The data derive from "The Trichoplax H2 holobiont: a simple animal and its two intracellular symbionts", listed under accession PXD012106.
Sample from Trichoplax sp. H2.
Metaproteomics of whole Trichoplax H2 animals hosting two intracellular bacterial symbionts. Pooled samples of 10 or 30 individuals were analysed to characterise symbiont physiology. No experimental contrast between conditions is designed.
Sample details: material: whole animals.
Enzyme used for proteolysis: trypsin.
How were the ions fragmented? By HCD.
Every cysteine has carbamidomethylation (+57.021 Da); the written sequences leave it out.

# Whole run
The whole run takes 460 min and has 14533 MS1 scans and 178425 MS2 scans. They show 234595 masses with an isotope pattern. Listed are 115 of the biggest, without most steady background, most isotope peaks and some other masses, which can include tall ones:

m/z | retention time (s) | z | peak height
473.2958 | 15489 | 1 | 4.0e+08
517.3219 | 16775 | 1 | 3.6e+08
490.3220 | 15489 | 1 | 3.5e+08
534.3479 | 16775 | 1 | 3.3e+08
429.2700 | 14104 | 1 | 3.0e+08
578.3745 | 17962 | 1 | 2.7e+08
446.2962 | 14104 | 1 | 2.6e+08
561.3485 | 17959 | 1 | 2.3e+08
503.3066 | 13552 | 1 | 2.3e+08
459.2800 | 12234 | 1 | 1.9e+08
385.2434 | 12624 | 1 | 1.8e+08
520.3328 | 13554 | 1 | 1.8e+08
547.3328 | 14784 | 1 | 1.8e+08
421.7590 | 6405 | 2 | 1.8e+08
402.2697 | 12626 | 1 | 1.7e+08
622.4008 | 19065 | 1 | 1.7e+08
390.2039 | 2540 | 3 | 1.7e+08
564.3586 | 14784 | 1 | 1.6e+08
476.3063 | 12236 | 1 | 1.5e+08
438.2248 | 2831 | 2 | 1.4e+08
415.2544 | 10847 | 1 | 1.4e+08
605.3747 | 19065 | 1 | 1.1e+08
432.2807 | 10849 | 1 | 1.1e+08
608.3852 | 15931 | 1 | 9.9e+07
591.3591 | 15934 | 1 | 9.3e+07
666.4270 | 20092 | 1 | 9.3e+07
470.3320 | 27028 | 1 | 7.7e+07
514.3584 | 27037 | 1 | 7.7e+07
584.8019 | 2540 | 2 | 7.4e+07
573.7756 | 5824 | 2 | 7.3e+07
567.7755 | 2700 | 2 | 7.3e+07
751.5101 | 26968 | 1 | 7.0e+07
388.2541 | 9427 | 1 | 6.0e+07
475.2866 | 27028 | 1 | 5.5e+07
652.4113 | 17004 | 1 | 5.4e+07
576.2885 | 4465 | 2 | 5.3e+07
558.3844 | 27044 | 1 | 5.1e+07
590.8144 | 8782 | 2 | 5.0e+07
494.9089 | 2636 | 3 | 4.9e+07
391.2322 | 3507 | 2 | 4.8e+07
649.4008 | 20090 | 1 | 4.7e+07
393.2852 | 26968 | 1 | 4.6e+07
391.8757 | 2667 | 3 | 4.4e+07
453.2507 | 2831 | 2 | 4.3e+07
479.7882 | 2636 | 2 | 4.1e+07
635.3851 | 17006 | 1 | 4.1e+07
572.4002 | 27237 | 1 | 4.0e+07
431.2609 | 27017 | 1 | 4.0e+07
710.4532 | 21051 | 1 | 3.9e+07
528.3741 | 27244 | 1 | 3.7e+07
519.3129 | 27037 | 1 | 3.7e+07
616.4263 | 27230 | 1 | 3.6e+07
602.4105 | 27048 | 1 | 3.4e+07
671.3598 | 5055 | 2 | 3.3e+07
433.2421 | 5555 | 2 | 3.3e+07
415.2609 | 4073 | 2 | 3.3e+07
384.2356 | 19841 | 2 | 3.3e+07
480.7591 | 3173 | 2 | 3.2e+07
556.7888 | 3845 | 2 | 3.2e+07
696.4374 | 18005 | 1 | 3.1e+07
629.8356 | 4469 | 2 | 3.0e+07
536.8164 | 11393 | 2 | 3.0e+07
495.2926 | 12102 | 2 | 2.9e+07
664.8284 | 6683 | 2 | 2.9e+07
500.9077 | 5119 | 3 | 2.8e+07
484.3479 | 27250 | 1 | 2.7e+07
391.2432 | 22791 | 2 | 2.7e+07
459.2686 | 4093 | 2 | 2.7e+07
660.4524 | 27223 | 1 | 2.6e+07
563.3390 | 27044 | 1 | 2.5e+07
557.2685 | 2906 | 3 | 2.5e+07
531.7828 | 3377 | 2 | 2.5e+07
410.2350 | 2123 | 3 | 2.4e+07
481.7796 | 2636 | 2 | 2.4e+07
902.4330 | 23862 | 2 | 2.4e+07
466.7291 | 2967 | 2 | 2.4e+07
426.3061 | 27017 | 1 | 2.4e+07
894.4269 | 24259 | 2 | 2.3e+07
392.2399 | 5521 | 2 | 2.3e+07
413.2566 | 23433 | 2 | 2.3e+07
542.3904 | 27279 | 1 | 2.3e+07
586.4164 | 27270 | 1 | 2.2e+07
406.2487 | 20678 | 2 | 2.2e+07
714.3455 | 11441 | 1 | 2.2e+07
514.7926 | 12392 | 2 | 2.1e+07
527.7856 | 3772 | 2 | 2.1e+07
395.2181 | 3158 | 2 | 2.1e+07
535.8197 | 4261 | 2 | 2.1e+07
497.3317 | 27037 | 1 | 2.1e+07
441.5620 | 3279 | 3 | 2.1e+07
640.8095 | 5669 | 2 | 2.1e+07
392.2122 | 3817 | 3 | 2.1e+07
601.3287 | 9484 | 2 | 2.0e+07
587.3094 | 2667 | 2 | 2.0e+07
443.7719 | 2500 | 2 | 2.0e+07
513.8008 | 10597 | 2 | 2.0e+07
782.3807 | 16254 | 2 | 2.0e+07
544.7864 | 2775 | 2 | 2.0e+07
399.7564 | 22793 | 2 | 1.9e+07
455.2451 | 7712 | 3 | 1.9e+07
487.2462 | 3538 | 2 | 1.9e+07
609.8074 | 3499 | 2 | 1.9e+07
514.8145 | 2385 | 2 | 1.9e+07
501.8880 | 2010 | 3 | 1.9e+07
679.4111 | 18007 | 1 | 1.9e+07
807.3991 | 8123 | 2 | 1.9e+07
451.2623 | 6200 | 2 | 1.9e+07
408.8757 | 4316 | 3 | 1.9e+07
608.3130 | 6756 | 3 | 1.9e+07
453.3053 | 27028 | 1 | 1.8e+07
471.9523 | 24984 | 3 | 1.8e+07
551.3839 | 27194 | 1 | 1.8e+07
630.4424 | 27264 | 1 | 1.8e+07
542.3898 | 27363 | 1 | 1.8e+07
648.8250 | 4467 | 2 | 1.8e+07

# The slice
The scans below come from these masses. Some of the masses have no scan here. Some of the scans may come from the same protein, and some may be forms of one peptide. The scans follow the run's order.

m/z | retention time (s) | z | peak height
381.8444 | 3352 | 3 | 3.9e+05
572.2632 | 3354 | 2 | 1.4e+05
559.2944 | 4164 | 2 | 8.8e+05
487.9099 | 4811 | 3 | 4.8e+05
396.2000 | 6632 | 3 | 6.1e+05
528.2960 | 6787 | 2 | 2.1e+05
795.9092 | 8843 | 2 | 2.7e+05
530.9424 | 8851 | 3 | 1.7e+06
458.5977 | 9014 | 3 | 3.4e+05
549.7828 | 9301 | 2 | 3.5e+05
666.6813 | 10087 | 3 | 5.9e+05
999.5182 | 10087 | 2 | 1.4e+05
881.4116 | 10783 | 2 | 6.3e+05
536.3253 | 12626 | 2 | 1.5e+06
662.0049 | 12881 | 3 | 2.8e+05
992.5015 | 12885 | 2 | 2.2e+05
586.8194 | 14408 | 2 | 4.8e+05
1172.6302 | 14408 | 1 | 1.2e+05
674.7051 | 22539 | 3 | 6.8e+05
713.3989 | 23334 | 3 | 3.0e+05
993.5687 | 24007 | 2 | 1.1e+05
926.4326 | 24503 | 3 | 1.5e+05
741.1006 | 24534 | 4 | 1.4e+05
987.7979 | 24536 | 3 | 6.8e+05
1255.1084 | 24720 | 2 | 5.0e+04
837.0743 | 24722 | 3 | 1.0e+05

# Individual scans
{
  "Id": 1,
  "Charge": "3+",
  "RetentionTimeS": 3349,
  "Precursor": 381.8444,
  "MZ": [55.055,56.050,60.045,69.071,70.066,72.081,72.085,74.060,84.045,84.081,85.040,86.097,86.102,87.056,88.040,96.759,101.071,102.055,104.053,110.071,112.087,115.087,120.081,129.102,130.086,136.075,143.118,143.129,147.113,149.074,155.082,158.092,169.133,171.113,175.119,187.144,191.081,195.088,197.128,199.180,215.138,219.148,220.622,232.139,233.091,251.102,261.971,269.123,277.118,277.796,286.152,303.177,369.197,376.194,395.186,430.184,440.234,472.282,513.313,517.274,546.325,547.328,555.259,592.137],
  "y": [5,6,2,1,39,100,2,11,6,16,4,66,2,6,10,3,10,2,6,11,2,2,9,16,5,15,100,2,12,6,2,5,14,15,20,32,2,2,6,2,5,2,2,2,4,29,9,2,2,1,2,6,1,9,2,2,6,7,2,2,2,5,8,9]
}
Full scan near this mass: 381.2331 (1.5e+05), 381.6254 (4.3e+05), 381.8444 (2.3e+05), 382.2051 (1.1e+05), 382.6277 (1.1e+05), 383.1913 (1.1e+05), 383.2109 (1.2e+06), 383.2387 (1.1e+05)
Assignment: DYNPVDAHGR, probability 0.99
Source protein: 5'-nucleotidase (TRIADDRAFT_31844, B3S9M9, Trichoplax adhaerens)
Fragment annotation: 175.12 [y1], 232.14 [y2], 369.20 [y3], 440.23 [y4], 220.62 [y4²⁺], 555.26 [y5], 376.19 [y7²⁺], 158.09 [y1-NH3], 88.04 [a1], 251.10 [a2], 70.07 [imm(P)], 72.08 [imm(V)], 87.06 [imm(N)], 110.07 [imm(H)], 112.09 [imm(R-NH3)], 136.08 [imm(Y)]

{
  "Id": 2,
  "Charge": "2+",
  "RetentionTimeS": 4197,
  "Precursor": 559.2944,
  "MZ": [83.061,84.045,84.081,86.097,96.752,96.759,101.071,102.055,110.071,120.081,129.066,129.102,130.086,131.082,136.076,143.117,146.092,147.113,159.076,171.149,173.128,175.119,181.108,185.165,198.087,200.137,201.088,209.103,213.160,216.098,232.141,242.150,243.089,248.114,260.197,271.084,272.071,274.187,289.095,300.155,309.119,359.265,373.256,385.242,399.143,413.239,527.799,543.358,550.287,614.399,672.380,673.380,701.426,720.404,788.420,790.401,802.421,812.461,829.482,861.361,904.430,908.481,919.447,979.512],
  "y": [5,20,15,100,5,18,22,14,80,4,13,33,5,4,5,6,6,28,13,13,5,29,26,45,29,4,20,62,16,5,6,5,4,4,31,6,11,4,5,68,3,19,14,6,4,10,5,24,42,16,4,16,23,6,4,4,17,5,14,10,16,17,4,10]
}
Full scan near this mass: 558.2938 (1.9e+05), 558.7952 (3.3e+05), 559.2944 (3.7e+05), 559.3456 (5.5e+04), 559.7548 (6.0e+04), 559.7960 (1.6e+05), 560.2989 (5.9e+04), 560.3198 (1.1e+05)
Assignment: QCQSAGIVVR, probability 0.99
Source protein: Calcium-transporting ATPase (TRIADDRAFT_25320, B3RY00, Trichoplax adhaerens)
Fragment annotation: 175.12 [y1], 274.19 [y2], 373.26 [y3], 543.36 [y5], 614.40 [y6], 701.43 [y7], 829.48 [y8], 289.10 [b2], 812.46 [y8-NH3], 271.08 [b2-H2O], 272.07 [b2-NH3], 399.14 [b3-H2O], 101.07 [a1], 550.29 [parent-H2O²⁺], 198.09 [int(SAG-H2O)], 216.10 [int(SAG)], 242.15 [int(AGI)], 84.05 [imm(Q-NH3)], 86.10 [imm(L/I)]

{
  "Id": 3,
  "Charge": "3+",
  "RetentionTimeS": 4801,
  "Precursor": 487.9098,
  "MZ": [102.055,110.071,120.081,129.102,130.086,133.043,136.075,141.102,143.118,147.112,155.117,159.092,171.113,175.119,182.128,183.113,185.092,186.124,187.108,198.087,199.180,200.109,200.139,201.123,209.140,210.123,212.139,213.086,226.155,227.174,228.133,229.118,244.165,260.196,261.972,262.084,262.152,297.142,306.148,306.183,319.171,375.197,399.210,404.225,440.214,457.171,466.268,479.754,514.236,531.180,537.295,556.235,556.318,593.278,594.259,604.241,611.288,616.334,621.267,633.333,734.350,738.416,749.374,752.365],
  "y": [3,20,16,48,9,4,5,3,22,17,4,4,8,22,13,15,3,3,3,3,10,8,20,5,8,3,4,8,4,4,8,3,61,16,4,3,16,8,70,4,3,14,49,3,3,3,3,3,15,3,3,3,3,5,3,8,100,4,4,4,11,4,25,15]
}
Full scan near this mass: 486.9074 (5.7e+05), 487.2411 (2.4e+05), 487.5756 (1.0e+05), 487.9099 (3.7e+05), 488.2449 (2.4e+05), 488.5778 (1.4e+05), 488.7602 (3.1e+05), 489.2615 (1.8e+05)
Assignment: M(ox)KEFLSVPDHSR, probability 0.95
Source protein: Enoyl-CoA delta isomerase 1, mitochondrial (TRIADDRAFT_31655, B3S9B8, Trichoplax adhaerens)
Fragment annotation: 175.12 [y1], 262.15 [y2], 399.21 [y3], 200.11 [y3²⁺], 514.24 [y4], 611.29 [y5], 306.15 [y5²⁺], 752.37 [b6], 593.28 [y5-H2O], 594.26 [y5-NH3], 297.14 [y5-H2O²⁺], 212.14 [b2-CH4SO], 734.35 [b6-H2O], 183.11 [int(LS-H2O)], 185.09 [int(PD-CO)], 187.11 [int(SV)], 201.12 [int(LS)], 213.09 [int(PD)], 102.06 [imm(E)], 110.07 [imm(H)], 120.08 [imm(F)]

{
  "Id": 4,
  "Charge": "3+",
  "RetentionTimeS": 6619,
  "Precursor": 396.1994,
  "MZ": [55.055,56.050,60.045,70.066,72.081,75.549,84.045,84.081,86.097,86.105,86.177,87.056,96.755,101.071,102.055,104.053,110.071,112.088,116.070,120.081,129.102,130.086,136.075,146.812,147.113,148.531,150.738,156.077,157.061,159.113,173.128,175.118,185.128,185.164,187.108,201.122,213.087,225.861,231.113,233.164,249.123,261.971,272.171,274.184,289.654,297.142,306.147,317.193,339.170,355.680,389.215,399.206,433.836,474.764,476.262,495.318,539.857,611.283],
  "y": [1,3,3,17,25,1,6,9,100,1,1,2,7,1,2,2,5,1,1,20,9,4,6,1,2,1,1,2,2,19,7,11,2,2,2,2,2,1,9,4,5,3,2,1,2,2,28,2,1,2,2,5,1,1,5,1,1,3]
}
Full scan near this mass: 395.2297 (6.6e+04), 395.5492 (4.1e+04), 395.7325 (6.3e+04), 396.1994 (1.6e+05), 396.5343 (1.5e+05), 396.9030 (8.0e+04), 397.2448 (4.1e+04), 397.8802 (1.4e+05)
Compared with scan 3, the neutral mass is about 275.13 Da lighter. Shared peaks include scan 3's y1, y3, y5 and y5²⁺.
Assignment: EFLSVPDHSR, probability 0.70
Source protein: Enoyl-CoA delta isomerase 1, mitochondrial (TRIADDRAFT_31655, B3S9B8, Trichoplax adhaerens), if the peptide is right
Fragment annotation: 175.12 [y1], 399.21 [y3], 611.28 [y5], 306.15 [y5²⁺], 355.68 [y6²⁺], 297.14 [y5-H2O²⁺], 102.06 [a1], 249.12 [a2], 159.11 [int(SV-CO)], 173.13 [int(LS-CO)], 187.11 [int(SV)], 201.12 [int(LS)], 213.09 [int(PD)], 60.05 [imm(S)], 70.07 [imm(P)], 72.08 [imm(V)], 84.05 [imm(E-H2O)], 86.10 [imm(L/I)], 110.07 [imm(H)], 112.09 [imm(R-NH3)], 120.08 [imm(F)]

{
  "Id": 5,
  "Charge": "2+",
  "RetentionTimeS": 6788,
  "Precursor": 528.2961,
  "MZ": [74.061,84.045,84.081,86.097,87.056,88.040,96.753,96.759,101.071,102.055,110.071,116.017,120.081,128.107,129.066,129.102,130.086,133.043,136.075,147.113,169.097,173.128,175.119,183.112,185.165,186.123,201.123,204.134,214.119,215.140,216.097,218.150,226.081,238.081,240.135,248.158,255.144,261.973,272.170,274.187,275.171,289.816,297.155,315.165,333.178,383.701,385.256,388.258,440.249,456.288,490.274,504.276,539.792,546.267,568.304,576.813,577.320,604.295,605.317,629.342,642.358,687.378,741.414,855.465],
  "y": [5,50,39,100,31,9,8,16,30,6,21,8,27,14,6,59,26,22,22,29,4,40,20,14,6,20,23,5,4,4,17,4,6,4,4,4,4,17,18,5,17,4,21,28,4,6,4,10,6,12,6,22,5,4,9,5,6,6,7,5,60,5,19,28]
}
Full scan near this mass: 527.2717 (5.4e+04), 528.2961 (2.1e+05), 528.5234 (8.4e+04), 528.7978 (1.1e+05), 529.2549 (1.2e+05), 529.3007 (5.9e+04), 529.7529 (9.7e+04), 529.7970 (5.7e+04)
Assignment: VTNVDAALPR, probability 0.99
Source protein: Beta-hexosaminidase (TRIADDRAFT_60782, B3S8X9, Trichoplax adhaerens)
Fragment annotation: 175.12 [y1], 272.17 [y2], 385.26 [y3], 456.29 [y4], 642.36 [y6], 741.41 [y7], 855.47 [y8], 201.12 [b2], 315.17 [b3], 255.14 [y2-NH3], 183.11 [b2-H2O], 297.16 [b3-H2O], 173.13 [a2], 74.06 [imm(T)], 86.10 [imm(L/I)], 87.06 [imm(N)], 88.04 [imm(D)]

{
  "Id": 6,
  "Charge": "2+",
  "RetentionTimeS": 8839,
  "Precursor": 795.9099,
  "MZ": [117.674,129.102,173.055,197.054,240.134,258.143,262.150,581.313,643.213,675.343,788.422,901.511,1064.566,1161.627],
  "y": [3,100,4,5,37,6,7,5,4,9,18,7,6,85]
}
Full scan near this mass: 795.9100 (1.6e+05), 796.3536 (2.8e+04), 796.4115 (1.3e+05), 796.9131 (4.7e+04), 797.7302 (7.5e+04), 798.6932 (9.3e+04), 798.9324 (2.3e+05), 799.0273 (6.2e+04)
Assignment: GDEKPYIIGLNESR, probability 0.99
Source protein: Enoyl-CoA delta isomerase 1, mitochondrial (TRIADDRAFT_31655, B3S9B8, Trichoplax adhaerens)
Fragment annotation: 262.15 [y2], 675.34 [y6], 788.42 [y7], 901.51 [y8], 1064.57 [y9], 1161.63 [y10], 581.31 [y10²⁺], 173.06 [b2], 240.13 [int(EK-H2O)], 258.14 [int(EK)]

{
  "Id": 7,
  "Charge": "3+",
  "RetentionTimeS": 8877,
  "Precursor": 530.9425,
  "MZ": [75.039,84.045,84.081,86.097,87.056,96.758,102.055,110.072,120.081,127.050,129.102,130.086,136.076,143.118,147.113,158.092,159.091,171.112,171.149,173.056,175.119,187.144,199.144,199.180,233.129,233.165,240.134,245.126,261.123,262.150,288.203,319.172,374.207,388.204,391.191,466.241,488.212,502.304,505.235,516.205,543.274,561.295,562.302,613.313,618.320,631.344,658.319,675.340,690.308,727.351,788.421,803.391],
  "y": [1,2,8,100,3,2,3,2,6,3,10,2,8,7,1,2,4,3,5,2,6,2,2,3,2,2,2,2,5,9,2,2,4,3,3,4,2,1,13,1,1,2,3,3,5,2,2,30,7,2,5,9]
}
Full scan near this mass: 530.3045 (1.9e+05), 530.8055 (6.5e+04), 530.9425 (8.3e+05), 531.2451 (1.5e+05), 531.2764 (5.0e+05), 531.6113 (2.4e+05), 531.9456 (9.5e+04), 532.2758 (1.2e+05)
Same neutral mass as scan 6, in a different charge state. Shared peaks include scan 6's b2, y2, y6 and y7.
Assignment: GDEKPYIIGLNESR, probability 0.99
Source protein: Enoyl-CoA delta isomerase 1, mitochondrial (TRIADDRAFT_31655, B3S9B8, Trichoplax adhaerens)
Fragment annotation: 175.12 [y1], 262.15 [y2], 391.19 [y3], 505.24 [y4], 618.32 [y5], 675.34 [y6], 788.42 [y7], 173.06 [b2], 690.31 [b6], 803.39 [b7], 158.09 [y1-NH3], 245.13 [y2-NH3], 488.21 [y4-NH3], 658.32 [y6-NH3], 143.12 [int(IG-CO)], 171.11 [int(IG)], 233.13 [int(PY-CO)], 261.12 [int(PY)], 374.21 [int(PYI)], 502.30 [int(KPYI)], 84.05 [imm(E-H2O)], 84.08 [imm(K-NH3)], 86.10 [imm(L/I)], 87.06 [imm(N)], 102.06 [imm(E)], 136.08 [imm(Y)]

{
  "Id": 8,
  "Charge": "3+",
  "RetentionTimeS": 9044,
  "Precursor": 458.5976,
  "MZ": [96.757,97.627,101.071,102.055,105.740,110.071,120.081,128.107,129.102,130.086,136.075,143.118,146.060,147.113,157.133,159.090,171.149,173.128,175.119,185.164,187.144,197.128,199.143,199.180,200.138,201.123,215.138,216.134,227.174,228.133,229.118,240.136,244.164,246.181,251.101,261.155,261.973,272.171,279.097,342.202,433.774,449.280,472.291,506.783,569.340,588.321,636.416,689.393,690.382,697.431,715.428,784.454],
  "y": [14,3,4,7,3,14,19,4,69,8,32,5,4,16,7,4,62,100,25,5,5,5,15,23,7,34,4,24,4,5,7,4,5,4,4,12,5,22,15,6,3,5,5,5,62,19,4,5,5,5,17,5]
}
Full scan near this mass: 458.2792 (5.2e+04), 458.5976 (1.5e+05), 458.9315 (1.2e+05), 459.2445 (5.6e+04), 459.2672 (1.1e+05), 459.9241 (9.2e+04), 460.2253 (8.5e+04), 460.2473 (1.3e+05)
Assignment: VVYDLSKPPLSR, probability 0.99
Source protein: 5'-nucleotidase (TRIADDRAFT_31844, B3S9M9, Trichoplax adhaerens)
Fragment annotation: 175.12 [y1], 472.29 [y4], 569.34 [y5], 697.43 [y6], 784.45 [y7], 449.28 [y8²⁺], 588.32 [y10²⁺], 199.14 [b2], 228.13 [y4-NH3²⁺], 171.15 [a2], 136.08 [imm(Y)]

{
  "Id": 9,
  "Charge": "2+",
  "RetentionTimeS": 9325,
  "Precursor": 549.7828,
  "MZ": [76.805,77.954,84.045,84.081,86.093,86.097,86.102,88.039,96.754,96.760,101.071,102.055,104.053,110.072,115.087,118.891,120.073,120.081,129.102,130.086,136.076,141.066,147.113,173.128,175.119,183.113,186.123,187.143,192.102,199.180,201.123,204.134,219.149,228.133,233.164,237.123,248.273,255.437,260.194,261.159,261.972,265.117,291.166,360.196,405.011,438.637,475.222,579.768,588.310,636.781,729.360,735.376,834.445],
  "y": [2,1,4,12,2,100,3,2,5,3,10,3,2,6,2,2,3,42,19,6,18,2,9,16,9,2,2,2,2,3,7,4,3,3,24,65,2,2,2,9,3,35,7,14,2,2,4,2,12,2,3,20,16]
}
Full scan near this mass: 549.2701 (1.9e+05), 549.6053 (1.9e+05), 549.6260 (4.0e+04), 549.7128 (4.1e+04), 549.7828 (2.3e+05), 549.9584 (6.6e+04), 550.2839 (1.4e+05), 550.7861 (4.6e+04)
Assignment: TYVFLDGQR, probability 0.99
Source protein: 5'-nucleotidase (TRIADDRAFT_31844, B3S9M9, Trichoplax adhaerens)
Fragment annotation: 175.12 [y1], 360.20 [y3], 475.22 [y4], 588.31 [y5], 735.38 [y6], 834.45 [y7], 265.12 [b2], 237.12 [a2], 233.16 [int(FL-CO)], 261.16 [int(FL)], 84.05 [imm(Q-NH3)], 86.10 [imm(L/I)], 88.04 [imm(D)], 101.07 [imm(Q)], 120.08 [imm(F)], 136.08 [imm(Y)]

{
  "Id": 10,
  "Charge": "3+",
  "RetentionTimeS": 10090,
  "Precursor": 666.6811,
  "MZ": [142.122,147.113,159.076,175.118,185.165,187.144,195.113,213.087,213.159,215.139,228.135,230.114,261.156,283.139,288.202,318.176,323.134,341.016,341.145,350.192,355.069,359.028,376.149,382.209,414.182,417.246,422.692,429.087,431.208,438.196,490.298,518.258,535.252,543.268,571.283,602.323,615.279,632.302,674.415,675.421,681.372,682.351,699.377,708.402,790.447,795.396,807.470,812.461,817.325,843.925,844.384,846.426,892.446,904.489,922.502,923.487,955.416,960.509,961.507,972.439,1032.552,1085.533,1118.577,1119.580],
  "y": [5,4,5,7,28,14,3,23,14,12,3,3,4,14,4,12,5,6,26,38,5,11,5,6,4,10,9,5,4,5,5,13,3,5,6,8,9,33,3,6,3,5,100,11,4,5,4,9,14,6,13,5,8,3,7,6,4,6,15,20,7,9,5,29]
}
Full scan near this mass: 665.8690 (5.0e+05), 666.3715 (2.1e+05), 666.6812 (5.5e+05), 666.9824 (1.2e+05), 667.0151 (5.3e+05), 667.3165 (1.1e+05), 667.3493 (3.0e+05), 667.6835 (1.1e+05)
Assignment: ITPPPPENPDQLPGQVGNK, probability 0.99
Source protein: Calcium-transporting ATPase (TRIADDRAFT_25320, B3RY00, Trichoplax adhaerens)
Fragment annotation: 147.11 [y1], 261.16 [y2], 318.18 [y3], 417.25 [y4], 602.32 [y6], 699.38 [y7], 350.19 [y7²⁺], 812.46 [y8], 795.40 [y15²⁺], 843.93 [y16²⁺], 892.45 [y17²⁺], 215.14 [b2], 846.43 [b8], 682.35 [y7-NH3], 923.49 [y9-NH3], 187.14 [a2], 283.14 [int(PGQ)], 323.13 [int(PEN-H2O)], 341.15 [int(PEN)], 382.21 [int(PGQV)], 438.20 [int(PPEN)], 518.26 [int(PPPPE)], 535.25 [int(PPPEN)], 632.30 [int(PPPPEN)]
Looks chimeric with: VLSAGNDALTTLR (2+), giving 175.12 [y1], 213.16 [b2], 288.20 [y2], 490.30 [y4], 674.42 [y6], 960.51 [y9], 1118.58 [y11]

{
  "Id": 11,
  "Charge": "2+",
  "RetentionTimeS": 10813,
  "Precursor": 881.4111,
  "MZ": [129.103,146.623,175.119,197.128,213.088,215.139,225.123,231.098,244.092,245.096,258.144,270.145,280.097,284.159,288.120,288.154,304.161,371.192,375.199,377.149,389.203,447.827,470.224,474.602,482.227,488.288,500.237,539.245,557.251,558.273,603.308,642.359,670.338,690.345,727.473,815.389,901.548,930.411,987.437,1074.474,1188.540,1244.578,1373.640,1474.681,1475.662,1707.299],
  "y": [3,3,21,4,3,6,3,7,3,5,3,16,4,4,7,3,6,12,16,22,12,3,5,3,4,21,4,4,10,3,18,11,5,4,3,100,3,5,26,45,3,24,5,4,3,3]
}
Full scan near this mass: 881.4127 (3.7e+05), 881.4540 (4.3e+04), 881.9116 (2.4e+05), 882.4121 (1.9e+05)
Assignment: SSITEGLSGDPDDIAER, probability 0.99
Source protein: Calcium-transporting ATPase (TRIADDRAFT_25320, B3RY00, Trichoplax adhaerens)
Fragment annotation: 175.12 [y1], 304.16 [y2], 375.20 [y3], 488.29 [y4], 603.31 [y5], 815.39 [y7], 930.41 [y8], 987.44 [y9], 1074.47 [y10], 1244.58 [y12], 1373.64 [y13], 1474.68 [y14], 288.15 [b3], 389.20 [b4], 270.15 [b3-H2O], 371.19 [b4-H2O], 500.24 [b5-H2O], 557.25 [b6-H2O], 670.34 [b7-H2O], 197.13 [int(IT-H2O)], 213.09 [int(DP)], 215.14 [int(IT)], 231.10 [int(TE)], 258.14 [int(GLS)], 288.12 [int(TEG)]

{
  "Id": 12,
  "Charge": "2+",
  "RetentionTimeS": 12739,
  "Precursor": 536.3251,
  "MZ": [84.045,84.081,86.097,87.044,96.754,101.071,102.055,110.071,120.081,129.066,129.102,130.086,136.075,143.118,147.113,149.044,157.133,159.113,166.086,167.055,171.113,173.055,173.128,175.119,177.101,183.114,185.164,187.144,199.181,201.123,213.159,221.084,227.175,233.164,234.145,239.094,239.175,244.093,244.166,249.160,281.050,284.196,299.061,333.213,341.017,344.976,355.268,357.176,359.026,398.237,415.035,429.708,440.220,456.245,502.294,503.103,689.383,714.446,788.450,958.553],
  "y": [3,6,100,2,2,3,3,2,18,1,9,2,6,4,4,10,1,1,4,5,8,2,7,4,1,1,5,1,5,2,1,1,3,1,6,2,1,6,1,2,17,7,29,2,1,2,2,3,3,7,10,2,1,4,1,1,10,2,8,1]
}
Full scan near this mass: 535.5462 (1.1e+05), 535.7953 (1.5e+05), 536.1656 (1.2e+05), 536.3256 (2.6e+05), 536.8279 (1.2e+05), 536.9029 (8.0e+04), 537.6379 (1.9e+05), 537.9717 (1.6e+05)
Assignment: LGLVDQLVSK, probability 0.99
Source protein: Enoyl-CoA delta isomerase 1, mitochondrial (TRIADDRAFT_31655, B3S9B8, Trichoplax adhaerens)
Fragment annotation: 147.11 [y1], 234.15 [y2], 333.21 [y3], 689.38 [y6], 788.45 [y7], 958.55 [y9], 171.11 [b2], 284.20 [b3], 129.10 [y1-H2O], 130.09 [y1-NH3], 143.12 [a2], 185.16 [int(LV-CO)], 213.16 [int(LV)], 244.09 [int(DQ)], 357.18 [int(DQL)], 456.25 [int(LVDQ)], 84.05 [imm(Q-NH3)], 84.08 [imm(K-NH3)], 86.10 [imm(L/I)], 101.07 [imm(Q)]

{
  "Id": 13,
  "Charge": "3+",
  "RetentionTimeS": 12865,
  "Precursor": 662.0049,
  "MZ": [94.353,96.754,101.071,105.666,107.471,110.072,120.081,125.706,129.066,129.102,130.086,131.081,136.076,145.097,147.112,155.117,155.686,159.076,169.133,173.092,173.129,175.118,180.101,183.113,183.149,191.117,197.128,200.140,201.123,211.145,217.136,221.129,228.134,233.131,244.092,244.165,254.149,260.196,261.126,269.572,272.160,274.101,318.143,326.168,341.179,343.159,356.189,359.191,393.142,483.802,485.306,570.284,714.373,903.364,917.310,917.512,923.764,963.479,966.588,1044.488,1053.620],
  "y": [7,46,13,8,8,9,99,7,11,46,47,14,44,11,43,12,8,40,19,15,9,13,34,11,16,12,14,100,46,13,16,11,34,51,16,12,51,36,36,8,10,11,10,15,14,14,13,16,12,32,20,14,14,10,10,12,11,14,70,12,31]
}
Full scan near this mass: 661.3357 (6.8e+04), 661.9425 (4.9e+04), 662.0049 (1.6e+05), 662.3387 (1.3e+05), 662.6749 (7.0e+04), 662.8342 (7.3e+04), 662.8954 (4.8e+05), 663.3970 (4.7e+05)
Assignment: NIQDVVAVTGDGTNDGPALK, probability 0.90
Source protein: Calcium-transporting ATPase (TRIADDRAFT_25320, B3RY00, Trichoplax adhaerens)
Fragment annotation: 147.11 [y1], 260.20 [y2], 485.31 [y5], 714.37 [y7], 1044.49 [y11], 228.13 [b2], 356.19 [b3], 570.28 [b5], 129.10 [y1-H2O], 130.09 [y1-NH3], 200.14 [a2], 274.10 [int(TGD)], 343.16 [int(QDV)], 101.07 [imm(Q)]
Looks chimeric with: ASISPSVNPLVLK (2+), giving 159.08 [b2], 272.16 [b3], 359.19 [b4], 966.59 [y9], 1053.62 [y10]

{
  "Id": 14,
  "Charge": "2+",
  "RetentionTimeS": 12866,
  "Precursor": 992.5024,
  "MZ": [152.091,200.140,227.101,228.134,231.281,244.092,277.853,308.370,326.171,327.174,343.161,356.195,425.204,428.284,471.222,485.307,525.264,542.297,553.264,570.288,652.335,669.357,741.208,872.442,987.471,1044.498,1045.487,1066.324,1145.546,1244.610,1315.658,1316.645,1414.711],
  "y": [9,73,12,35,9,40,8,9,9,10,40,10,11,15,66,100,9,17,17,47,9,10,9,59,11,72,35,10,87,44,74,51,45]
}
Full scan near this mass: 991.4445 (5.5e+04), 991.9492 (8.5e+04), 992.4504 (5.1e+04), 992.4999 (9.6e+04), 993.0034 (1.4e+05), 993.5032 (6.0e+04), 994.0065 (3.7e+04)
Same neutral mass as scan 13, at another charge and at about the same time. Recurring here: scan 13's b2, b3, b5, y5 and y11.
Assignment: NIQDVVAVTGDGTNDGPALK, probability 0.99
Source protein: Calcium-transporting ATPase (TRIADDRAFT_25320, B3RY00, Trichoplax adhaerens)
Fragment annotation: 428.28 [y4], 485.31 [y5], 872.44 [y9], 987.47 [y10], 1044.50 [y11], 1145.55 [y12], 1244.61 [y13], 1315.66 [y14], 1414.71 [y15], 228.13 [b2], 356.20 [b3], 471.22 [b4], 570.29 [b5], 669.36 [b6], 553.26 [b5-NH3], 652.34 [b6-NH3], 200.14 [a2], 542.30 [a5], 244.09 [int(QD)], 343.16 [int(QDV)]

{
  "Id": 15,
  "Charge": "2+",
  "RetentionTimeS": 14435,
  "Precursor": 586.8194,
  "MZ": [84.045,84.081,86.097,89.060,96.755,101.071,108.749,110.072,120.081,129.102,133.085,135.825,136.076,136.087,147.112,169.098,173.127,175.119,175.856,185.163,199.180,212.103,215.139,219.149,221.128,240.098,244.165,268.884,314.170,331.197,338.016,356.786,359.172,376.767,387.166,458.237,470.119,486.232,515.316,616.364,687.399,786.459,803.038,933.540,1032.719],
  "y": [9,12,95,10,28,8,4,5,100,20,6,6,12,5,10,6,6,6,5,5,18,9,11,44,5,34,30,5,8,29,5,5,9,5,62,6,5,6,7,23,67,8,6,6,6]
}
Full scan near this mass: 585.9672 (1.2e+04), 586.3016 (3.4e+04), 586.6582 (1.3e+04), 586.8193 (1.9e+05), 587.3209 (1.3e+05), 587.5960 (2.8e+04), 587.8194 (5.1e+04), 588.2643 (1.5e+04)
Assignment: (pyro)-QQFVATLASPK, probability 0.99
Source protein: Enoyl-CoA delta isomerase 1, mitochondrial (TRIADDRAFT_31655, B3S9B8, Trichoplax adhaerens)
Fragment annotation: 147.11 [y1], 244.17 [y2], 331.20 [y3], 515.32 [y5], 616.36 [y6], 687.40 [y7], 786.46 [y8], 933.54 [y9], 240.10 [b2], 387.17 [b3], 486.23 [b4], 129.10 [y1-H2O], 314.17 [y3-NH3], 84.05 [a1], 212.10 [a2], 359.17 [a3], 458.24 [a4], 215.14 [int(TL)], 84.08 [imm(K-NH3)], 86.10 [imm(L/I)], 101.07 [imm(Q)], 120.08 [imm(F)]

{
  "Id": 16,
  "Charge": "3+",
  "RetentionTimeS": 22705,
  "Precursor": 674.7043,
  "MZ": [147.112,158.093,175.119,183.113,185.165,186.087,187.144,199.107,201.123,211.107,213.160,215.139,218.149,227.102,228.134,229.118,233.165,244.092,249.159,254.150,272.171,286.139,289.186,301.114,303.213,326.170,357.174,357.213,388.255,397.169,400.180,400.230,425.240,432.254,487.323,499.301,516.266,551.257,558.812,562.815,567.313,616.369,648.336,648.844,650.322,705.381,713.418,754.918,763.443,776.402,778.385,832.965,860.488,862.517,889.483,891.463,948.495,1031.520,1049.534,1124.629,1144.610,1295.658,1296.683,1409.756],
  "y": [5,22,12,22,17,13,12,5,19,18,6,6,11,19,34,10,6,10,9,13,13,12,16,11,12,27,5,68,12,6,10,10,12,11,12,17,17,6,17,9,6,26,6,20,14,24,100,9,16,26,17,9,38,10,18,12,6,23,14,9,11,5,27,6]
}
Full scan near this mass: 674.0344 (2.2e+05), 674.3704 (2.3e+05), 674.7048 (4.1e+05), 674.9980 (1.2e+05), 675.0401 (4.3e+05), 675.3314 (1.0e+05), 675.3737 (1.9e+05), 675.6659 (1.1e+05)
Assignment: NADLHVQLGTLFPEVVAAK, probability 0.99
Source protein: Enoyl-CoA delta isomerase 1, mitochondrial (TRIADDRAFT_31655, B3S9B8, Trichoplax adhaerens)
Fragment annotation: 147.11 [y1], 218.15 [y2], 289.19 [y3], 388.26 [y4], 487.32 [y5], 616.37 [y6], 713.42 [y7], 357.21 [y7²⁺], 860.49 [y8], 186.09 [b2], 301.11 [b3], 551.26 [b5], 650.32 [b6], 778.39 [b7], 891.46 [b8], 948.50 [b9], 1049.53 [b10], 201.12 [y2-NH3], 397.17 [b4-NH3], 1031.52 [b10-H2O], 516.27 [b10-H2O²⁺], 1144.61 [b11-H2O], 158.09 [a2], 187.14 [int(TL-CO)], 199.11 [int(PE-CO)], 215.14 [int(TL)], 227.10 [int(PE)], 228.13 [int(VQ)], 326.17 [int(PEV)], 425.24 [int(PEVV)], 567.31 [int(PEVVAA)]
Looks chimeric with: IDFSEDAQEVLNYVQPR (3+), giving 175.12 [y1], 229.12 [b2], 272.17 [y2], 400.23 [y3], 499.30 [y4], 776.40 [y6], 889.48 [y7]

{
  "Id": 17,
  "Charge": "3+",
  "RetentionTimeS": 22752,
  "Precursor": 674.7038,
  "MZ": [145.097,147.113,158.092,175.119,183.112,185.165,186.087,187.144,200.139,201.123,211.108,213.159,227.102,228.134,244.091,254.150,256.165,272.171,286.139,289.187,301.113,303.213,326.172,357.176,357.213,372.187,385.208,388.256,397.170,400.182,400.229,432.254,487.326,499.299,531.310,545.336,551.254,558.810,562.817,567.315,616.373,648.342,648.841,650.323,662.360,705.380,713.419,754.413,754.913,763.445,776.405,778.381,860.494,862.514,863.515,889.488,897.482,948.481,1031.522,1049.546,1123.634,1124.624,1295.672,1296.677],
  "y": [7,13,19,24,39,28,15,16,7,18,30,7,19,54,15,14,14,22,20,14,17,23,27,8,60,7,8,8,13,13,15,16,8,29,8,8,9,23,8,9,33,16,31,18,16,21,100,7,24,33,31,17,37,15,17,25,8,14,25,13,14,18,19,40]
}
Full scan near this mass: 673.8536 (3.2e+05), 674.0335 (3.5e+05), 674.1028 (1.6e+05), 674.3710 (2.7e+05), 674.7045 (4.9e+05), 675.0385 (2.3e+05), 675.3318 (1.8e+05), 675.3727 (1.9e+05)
Same precursor as scan 16. Shared peaks include that scan's y1, y3, y4, y5, y6, y7, y7²⁺ and y8.
Assignment: NADLHVQLGTLFPEVVAAK, probability 0.99
Source protein: Enoyl-CoA delta isomerase 1, mitochondrial (TRIADDRAFT_31655, B3S9B8, Trichoplax adhaerens)
Fragment annotation: 147.11 [y1], 289.19 [y3], 145.10 [y3²⁺], 388.26 [y4], 487.33 [y5], 616.37 [y6], 713.42 [y7], 357.21 [y7²⁺], 860.49 [y8], 186.09 [b2], 301.11 [b3], 551.25 [b5], 650.32 [b6], 778.38 [b7], 948.48 [b9], 1049.55 [b10], 200.14 [y2-H2O], 201.12 [y2-NH3], 397.17 [b4-NH3], 1031.52 [b10-H2O], 158.09 [a2], 326.17 [int(PEV)], 567.32 [int(PEVVAA)]
Looks chimeric with: IDFSEDAQEVLNYVQPR (3+), giving 175.12 [y1], 272.17 [y2], 400.23 [y3], 499.30 [y4], 662.36 [y5], 776.41 [y6], 889.49 [y7]

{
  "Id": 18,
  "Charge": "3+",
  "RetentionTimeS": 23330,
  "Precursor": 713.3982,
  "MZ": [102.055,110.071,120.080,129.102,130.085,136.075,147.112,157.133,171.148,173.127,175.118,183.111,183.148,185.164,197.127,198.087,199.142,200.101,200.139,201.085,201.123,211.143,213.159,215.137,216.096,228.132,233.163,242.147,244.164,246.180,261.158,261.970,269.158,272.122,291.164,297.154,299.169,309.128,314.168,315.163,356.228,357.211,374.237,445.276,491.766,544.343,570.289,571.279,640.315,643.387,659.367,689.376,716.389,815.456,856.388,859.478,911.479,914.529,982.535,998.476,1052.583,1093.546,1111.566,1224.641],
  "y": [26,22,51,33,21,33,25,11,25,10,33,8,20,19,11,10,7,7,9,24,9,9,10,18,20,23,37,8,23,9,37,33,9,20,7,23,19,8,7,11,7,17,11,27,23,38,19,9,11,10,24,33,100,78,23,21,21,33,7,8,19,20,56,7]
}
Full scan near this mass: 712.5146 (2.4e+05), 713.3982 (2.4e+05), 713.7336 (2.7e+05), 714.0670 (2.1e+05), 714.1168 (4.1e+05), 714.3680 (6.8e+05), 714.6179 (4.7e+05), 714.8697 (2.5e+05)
Assignment: GGTVQQINIAEIVVGDVAQVK, probability 0.99
Source protein: Calcium-transporting ATPase (TRIADDRAFT_25320, B3RY00, Trichoplax adhaerens)
Fragment annotation: 147.11 [y1], 246.18 [y2], 374.24 [y3], 445.28 [y4], 544.34 [y5], 659.37 [y6], 716.39 [y7], 815.46 [y8], 914.53 [y9], 216.10 [b3], 315.16 [b4], 571.28 [b6], 911.48 [b9], 982.54 [b10], 1111.57 [b11], 1224.64 [b12], 129.10 [y1-H2O], 130.09 [y1-NH3], 356.23 [y3-H2O], 357.21 [y3-NH3], 198.09 [b3-H2O], 297.15 [b4-H2O], 1093.55 [b11-H2O], 171.15 [int(VV-CO)], 173.13 [int(TV-CO)], 183.11 [int(TV-H2O)], 185.16 [int(IV-CO)], 199.14 [int(VV)], 200.10 [int(AQ)], 200.14 [int(VQ-CO)], 201.09 [int(AE)], 201.12 [int(TV)], 213.16 [int(IV)], 228.13 [int(VQ)], 242.15 [int(QI)], 272.12 [int(VGD)], 299.17 [int(NIA)], 314.17 [int(IAE)], 102.06 [imm(E)]

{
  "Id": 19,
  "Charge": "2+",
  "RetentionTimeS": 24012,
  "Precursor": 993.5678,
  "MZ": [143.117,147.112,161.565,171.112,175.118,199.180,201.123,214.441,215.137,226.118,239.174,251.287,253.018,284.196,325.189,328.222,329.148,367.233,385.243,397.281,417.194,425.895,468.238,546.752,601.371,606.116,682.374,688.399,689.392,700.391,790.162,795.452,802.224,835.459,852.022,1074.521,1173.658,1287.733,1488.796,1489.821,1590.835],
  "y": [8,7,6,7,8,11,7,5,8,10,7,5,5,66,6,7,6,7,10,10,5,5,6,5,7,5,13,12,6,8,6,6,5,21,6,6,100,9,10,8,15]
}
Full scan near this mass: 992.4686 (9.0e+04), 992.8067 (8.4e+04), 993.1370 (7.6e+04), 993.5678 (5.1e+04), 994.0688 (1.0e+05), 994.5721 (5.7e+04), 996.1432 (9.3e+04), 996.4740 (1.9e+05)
Assignment: GIILTSDLPQIFSGGLNLK, probability 0.99
Source protein: Enoyl-CoA delta isomerase 1, mitochondrial (TRIADDRAFT_31655, B3S9B8, Trichoplax adhaerens)
Fragment annotation: 147.11 [y1], 601.37 [y6], 688.40 [y7], 835.46 [y8], 1173.66 [y11], 1488.80 [y14], 171.11 [b2], 284.20 [b3], 397.28 [b4], 700.39 [b7], 682.37 [b7-H2O], 795.45 [b8-H2O], 143.12 [a2], 215.14 [int(LT)], 226.12 [int(PQ)], 328.22 [int(ILT)], 417.19 [int(LTSD)]

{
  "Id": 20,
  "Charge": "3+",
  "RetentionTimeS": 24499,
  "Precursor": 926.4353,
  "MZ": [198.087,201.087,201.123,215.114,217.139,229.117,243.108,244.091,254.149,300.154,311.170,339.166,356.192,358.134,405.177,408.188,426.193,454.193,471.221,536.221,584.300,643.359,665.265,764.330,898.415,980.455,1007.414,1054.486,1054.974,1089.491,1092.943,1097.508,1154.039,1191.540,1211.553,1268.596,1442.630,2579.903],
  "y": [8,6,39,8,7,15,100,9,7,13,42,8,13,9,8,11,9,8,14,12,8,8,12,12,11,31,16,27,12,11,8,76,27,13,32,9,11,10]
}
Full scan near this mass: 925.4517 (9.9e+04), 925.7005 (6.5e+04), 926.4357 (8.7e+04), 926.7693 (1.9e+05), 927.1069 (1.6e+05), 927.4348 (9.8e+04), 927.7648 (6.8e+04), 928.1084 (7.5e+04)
Assignment: GNALDISFFQEIHNALNEVENSCR, probability 0.90
Source protein: Enoyl-CoA delta isomerase 1, mitochondrial (TRIADDRAFT_31655, B3S9B8, Trichoplax adhaerens)
Fragment annotation: 536.22 [y4], 665.27 [y5], 764.33 [y6], 1007.41 [y8], 1191.54 [y10], 1442.63 [y12], 980.46 [y16²⁺], 1097.51 [y18²⁺], 1154.04 [y19²⁺], 1211.55 [y20²⁺], 243.11 [b3], 356.19 [b4], 471.22 [b5], 584.30 [b6], 898.42 [y15-NH3²⁺], 339.17 [b4-NH3], 454.19 [b5-NH3], 215.11 [a3], 201.12 [int(IS)], 229.12 [int(LD)], 244.09 [int(NE)], 300.15 [int(ALD)], 405.18 [int(FQE)]

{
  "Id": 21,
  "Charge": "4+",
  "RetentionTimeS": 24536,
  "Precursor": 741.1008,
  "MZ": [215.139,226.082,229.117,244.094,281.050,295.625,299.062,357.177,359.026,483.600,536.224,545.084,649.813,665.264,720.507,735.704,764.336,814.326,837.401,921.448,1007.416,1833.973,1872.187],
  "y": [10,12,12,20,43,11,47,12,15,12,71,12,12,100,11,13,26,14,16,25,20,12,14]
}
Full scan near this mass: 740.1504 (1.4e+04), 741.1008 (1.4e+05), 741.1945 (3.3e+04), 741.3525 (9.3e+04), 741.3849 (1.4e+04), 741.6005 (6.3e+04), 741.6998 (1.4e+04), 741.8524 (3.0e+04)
Against scan 20, the neutral mass is about 184.09 Da heavier. Recurring here: that scan's y4, y5, y6 and y8.
Assignment: SPGNALDISFFQEIHNALNEVENSCR, probability 0.60
Source protein: Enoyl-CoA delta isomerase 1, mitochondrial (TRIADDRAFT_31655, B3S9B8, Trichoplax adhaerens), if the peptide is right
Fragment annotation: 536.22 [y4], 665.26 [y5], 764.34 [y6], 1007.42 [y8], 921.45 [b17²⁺], 837.40 [b9-H2O], 226.08 [int(NE-H2O)], 229.12 [int(LD)], 244.09 [int(NE)], 357.18 [int(LNE)]

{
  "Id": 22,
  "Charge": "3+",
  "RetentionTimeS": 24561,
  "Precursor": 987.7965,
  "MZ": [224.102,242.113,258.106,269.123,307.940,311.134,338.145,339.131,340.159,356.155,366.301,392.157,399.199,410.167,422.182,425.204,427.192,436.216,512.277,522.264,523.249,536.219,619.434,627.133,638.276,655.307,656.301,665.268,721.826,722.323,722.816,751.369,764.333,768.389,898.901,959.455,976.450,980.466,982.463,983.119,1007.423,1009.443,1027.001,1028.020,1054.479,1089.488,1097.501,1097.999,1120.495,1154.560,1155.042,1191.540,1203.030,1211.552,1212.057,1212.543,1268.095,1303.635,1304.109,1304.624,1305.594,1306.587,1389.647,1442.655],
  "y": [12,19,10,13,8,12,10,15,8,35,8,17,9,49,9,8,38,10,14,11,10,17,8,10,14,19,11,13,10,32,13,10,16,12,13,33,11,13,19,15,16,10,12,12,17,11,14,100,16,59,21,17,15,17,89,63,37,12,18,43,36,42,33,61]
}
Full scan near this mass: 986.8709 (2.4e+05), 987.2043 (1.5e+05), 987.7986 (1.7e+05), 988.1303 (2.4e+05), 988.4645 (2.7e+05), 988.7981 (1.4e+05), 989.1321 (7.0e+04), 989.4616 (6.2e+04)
Relative to scan 20, the neutral mass is about 184.08 Da heavier. The peaks in common include that scan's y5, y6, y8, y10, y12, y16²⁺, y18²⁺ and y20²⁺. Shifted by that mass: that scan's b3 to 427.19 (b5 here), b5 to 655.31 (b7 here), b6 to 768.39 (b8 here).
Assignment: SPGNALDISFFQEIHNALNEVENSCR, probability 0.99
Source protein: Enoyl-CoA delta isomerase 1, mitochondrial (TRIADDRAFT_31655, B3S9B8, Trichoplax adhaerens)
Fragment annotation: 422.18 [y3], 536.22 [y4], 665.27 [y5], 764.33 [y6], 1007.42 [y8], 1120.50 [y9], 1191.54 [y10], 1305.59 [y11], 1442.66 [y12], 721.83 [y12²⁺], 980.47 [y16²⁺], 1097.50 [y18²⁺], 1211.55 [y20²⁺], 1268.10 [y21²⁺], 1303.64 [y22²⁺], 242.11 [b3], 356.16 [b4], 427.19 [b5], 655.31 [b7], 768.39 [b8], 1203.03 [y20-NH3²⁺], 224.10 [b3-H2O], 338.15 [b4-H2O], 339.13 [b4-NH3], 410.17 [b5-NH3], 522.26 [b6-H2O], 523.25 [b6-NH3], 638.28 [b7-NH3], 751.37 [b8-NH3], 1389.65 [b13-NH3], 399.20 [a5], 269.12 [int(PGN)], 340.16 [int(PGNA)], 1306.59 [y11 isotope]

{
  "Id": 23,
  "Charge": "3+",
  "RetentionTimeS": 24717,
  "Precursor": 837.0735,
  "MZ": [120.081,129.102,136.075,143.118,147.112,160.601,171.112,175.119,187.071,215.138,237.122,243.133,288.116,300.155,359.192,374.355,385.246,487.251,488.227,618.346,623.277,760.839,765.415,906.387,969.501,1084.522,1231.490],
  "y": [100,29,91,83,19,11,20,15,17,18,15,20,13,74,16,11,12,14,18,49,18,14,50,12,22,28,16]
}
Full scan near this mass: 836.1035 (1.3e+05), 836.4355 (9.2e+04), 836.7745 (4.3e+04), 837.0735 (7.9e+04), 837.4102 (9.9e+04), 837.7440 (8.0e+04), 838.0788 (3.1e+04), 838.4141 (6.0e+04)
Assignment: GLESFSQLIDATYDGFFIQETK, probability 0.90
Source protein: Beta-hexosaminidase (TRIADDRAFT_60782, B3S8X9, Trichoplax adhaerens)
Fragment annotation: 147.11 [y1], 618.35 [y5], 765.42 [y6], 969.50 [y8], 1084.52 [y9], 171.11 [b2], 300.16 [b3], 129.10 [y1-H2O], 359.19 [y3-H2O], 487.25 [y4-H2O], 143.12 [a2], 187.07 [int(DA)], 215.14 [int(LE-CO)], 243.13 [int(LE)], 288.12 [int(DAT)], 120.08 [imm(F)], 136.08 [imm(Y)]

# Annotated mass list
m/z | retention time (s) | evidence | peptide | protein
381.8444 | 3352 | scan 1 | DYNPVDAHGR | 5'-nucleotidase (B3S9M9)
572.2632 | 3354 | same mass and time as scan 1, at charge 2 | DYNPVDAHGR | 5'-nucleotidase (B3S9M9)
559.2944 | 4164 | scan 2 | QCQSAGIVVR | Calcium-transporting ATPase (B3RY00)
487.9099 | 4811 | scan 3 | M(ox)KEFLSVPDHSR | Enoyl-CoA delta isomerase 1, mitochondrial (B3S9B8)
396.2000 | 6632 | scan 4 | EFLSVPDHSR (uncertain) | Enoyl-CoA delta isomerase 1, mitochondrial (B3S9B8), if the peptide is right
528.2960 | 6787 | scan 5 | VTNVDAALPR | Beta-hexosaminidase (B3S8X9)
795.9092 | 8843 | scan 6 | GDEKPYIIGLNESR | Enoyl-CoA delta isomerase 1, mitochondrial (B3S9B8)
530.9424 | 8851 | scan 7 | GDEKPYIIGLNESR | Enoyl-CoA delta isomerase 1, mitochondrial (B3S9B8)
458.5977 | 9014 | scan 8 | VVYDLSKPPLSR | 5'-nucleotidase (B3S9M9)
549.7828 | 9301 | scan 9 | TYVFLDGQR | 5'-nucleotidase (B3S9M9)
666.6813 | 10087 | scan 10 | ITPPPPENPDQLPGQVGNK | Calcium-transporting ATPase (B3RY00)
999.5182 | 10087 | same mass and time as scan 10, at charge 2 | ITPPPPENPDQLPGQVGNK | Calcium-transporting ATPase (B3RY00)
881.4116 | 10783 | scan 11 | SSITEGLSGDPDDIAER | Calcium-transporting ATPase (B3RY00)
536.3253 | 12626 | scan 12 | LGLVDQLVSK | Enoyl-CoA delta isomerase 1, mitochondrial (B3S9B8)
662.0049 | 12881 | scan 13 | NIQDVVAVTGDGTNDGPALK | Calcium-transporting ATPase (B3RY00)
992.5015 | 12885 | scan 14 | NIQDVVAVTGDGTNDGPALK | Calcium-transporting ATPase (B3RY00)
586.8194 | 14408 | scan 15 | (pyro)-QQFVATLASPK | Enoyl-CoA delta isomerase 1, mitochondrial (B3S9B8)
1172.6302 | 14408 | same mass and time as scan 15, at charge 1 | (pyro)-QQFVATLASPK | Enoyl-CoA delta isomerase 1, mitochondrial (B3S9B8)
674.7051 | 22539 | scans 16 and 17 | NADLHVQLGTLFPEVVAAK | Enoyl-CoA delta isomerase 1, mitochondrial (B3S9B8)
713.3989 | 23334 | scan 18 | GGTVQQINIAEIVVGDVAQVK | Calcium-transporting ATPase (B3RY00)
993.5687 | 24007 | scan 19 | GIILTSDLPQIFSGGLNLK | Enoyl-CoA delta isomerase 1, mitochondrial (B3S9B8)
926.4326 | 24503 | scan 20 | GNALDISFFQEIHNALNEVENSCR | Enoyl-CoA delta isomerase 1, mitochondrial (B3S9B8)
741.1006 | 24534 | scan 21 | SPGNALDISFFQEIHNALNEVENSCR (uncertain) | Enoyl-CoA delta isomerase 1, mitochondrial (B3S9B8), if the peptide is right
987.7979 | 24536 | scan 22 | SPGNALDISFFQEIHNALNEVENSCR | Enoyl-CoA delta isomerase 1, mitochondrial (B3S9B8)
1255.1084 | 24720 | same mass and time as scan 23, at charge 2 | GLESFSQLIDATYDGFFIQETK | Beta-hexosaminidase (B3S8X9)
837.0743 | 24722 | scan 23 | GLESFSQLIDATYDGFFIQETK | Beta-hexosaminidase (B3S8X9)

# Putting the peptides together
- Scans 1, 8 and 9: 3 peptides of 5'-nucleotidase (TRIADDRAFT_31844, B3S9M9, Trichoplax adhaerens). These scans cover residues 339-347, 439-448 and 457-468 of its 590 residues.
- Scans 2, 10, 11, 13, 14 and 18: 5 peptides of Calcium-transporting ATPase (TRIADDRAFT_25320, B3RY00, Trichoplax adhaerens). These scans cover residues 44-60, 160-180, 464-482, 632-641 and 721-740 of its 1038 residues.
- Scans 3, 6, 7, 12, 15, 16, 17, 19, 20 and 22: 8 peptides of Enoyl-CoA delta isomerase 1, mitochondrial (TRIADDRAFT_31655, B3S9B8, Trichoplax adhaerens). These scans cover residues 4-48, 107-120, 141-169, 180-191 and 215-225 of its 242 residues. Scans 4 and 21 may belong here too.
- Scans 5 and 23: 2 peptides of Beta-hexosaminidase (TRIADDRAFT_60782, B3S8X9, Trichoplax adhaerens). These scans cover residues 84-105 and 432-441 of its 482 residues.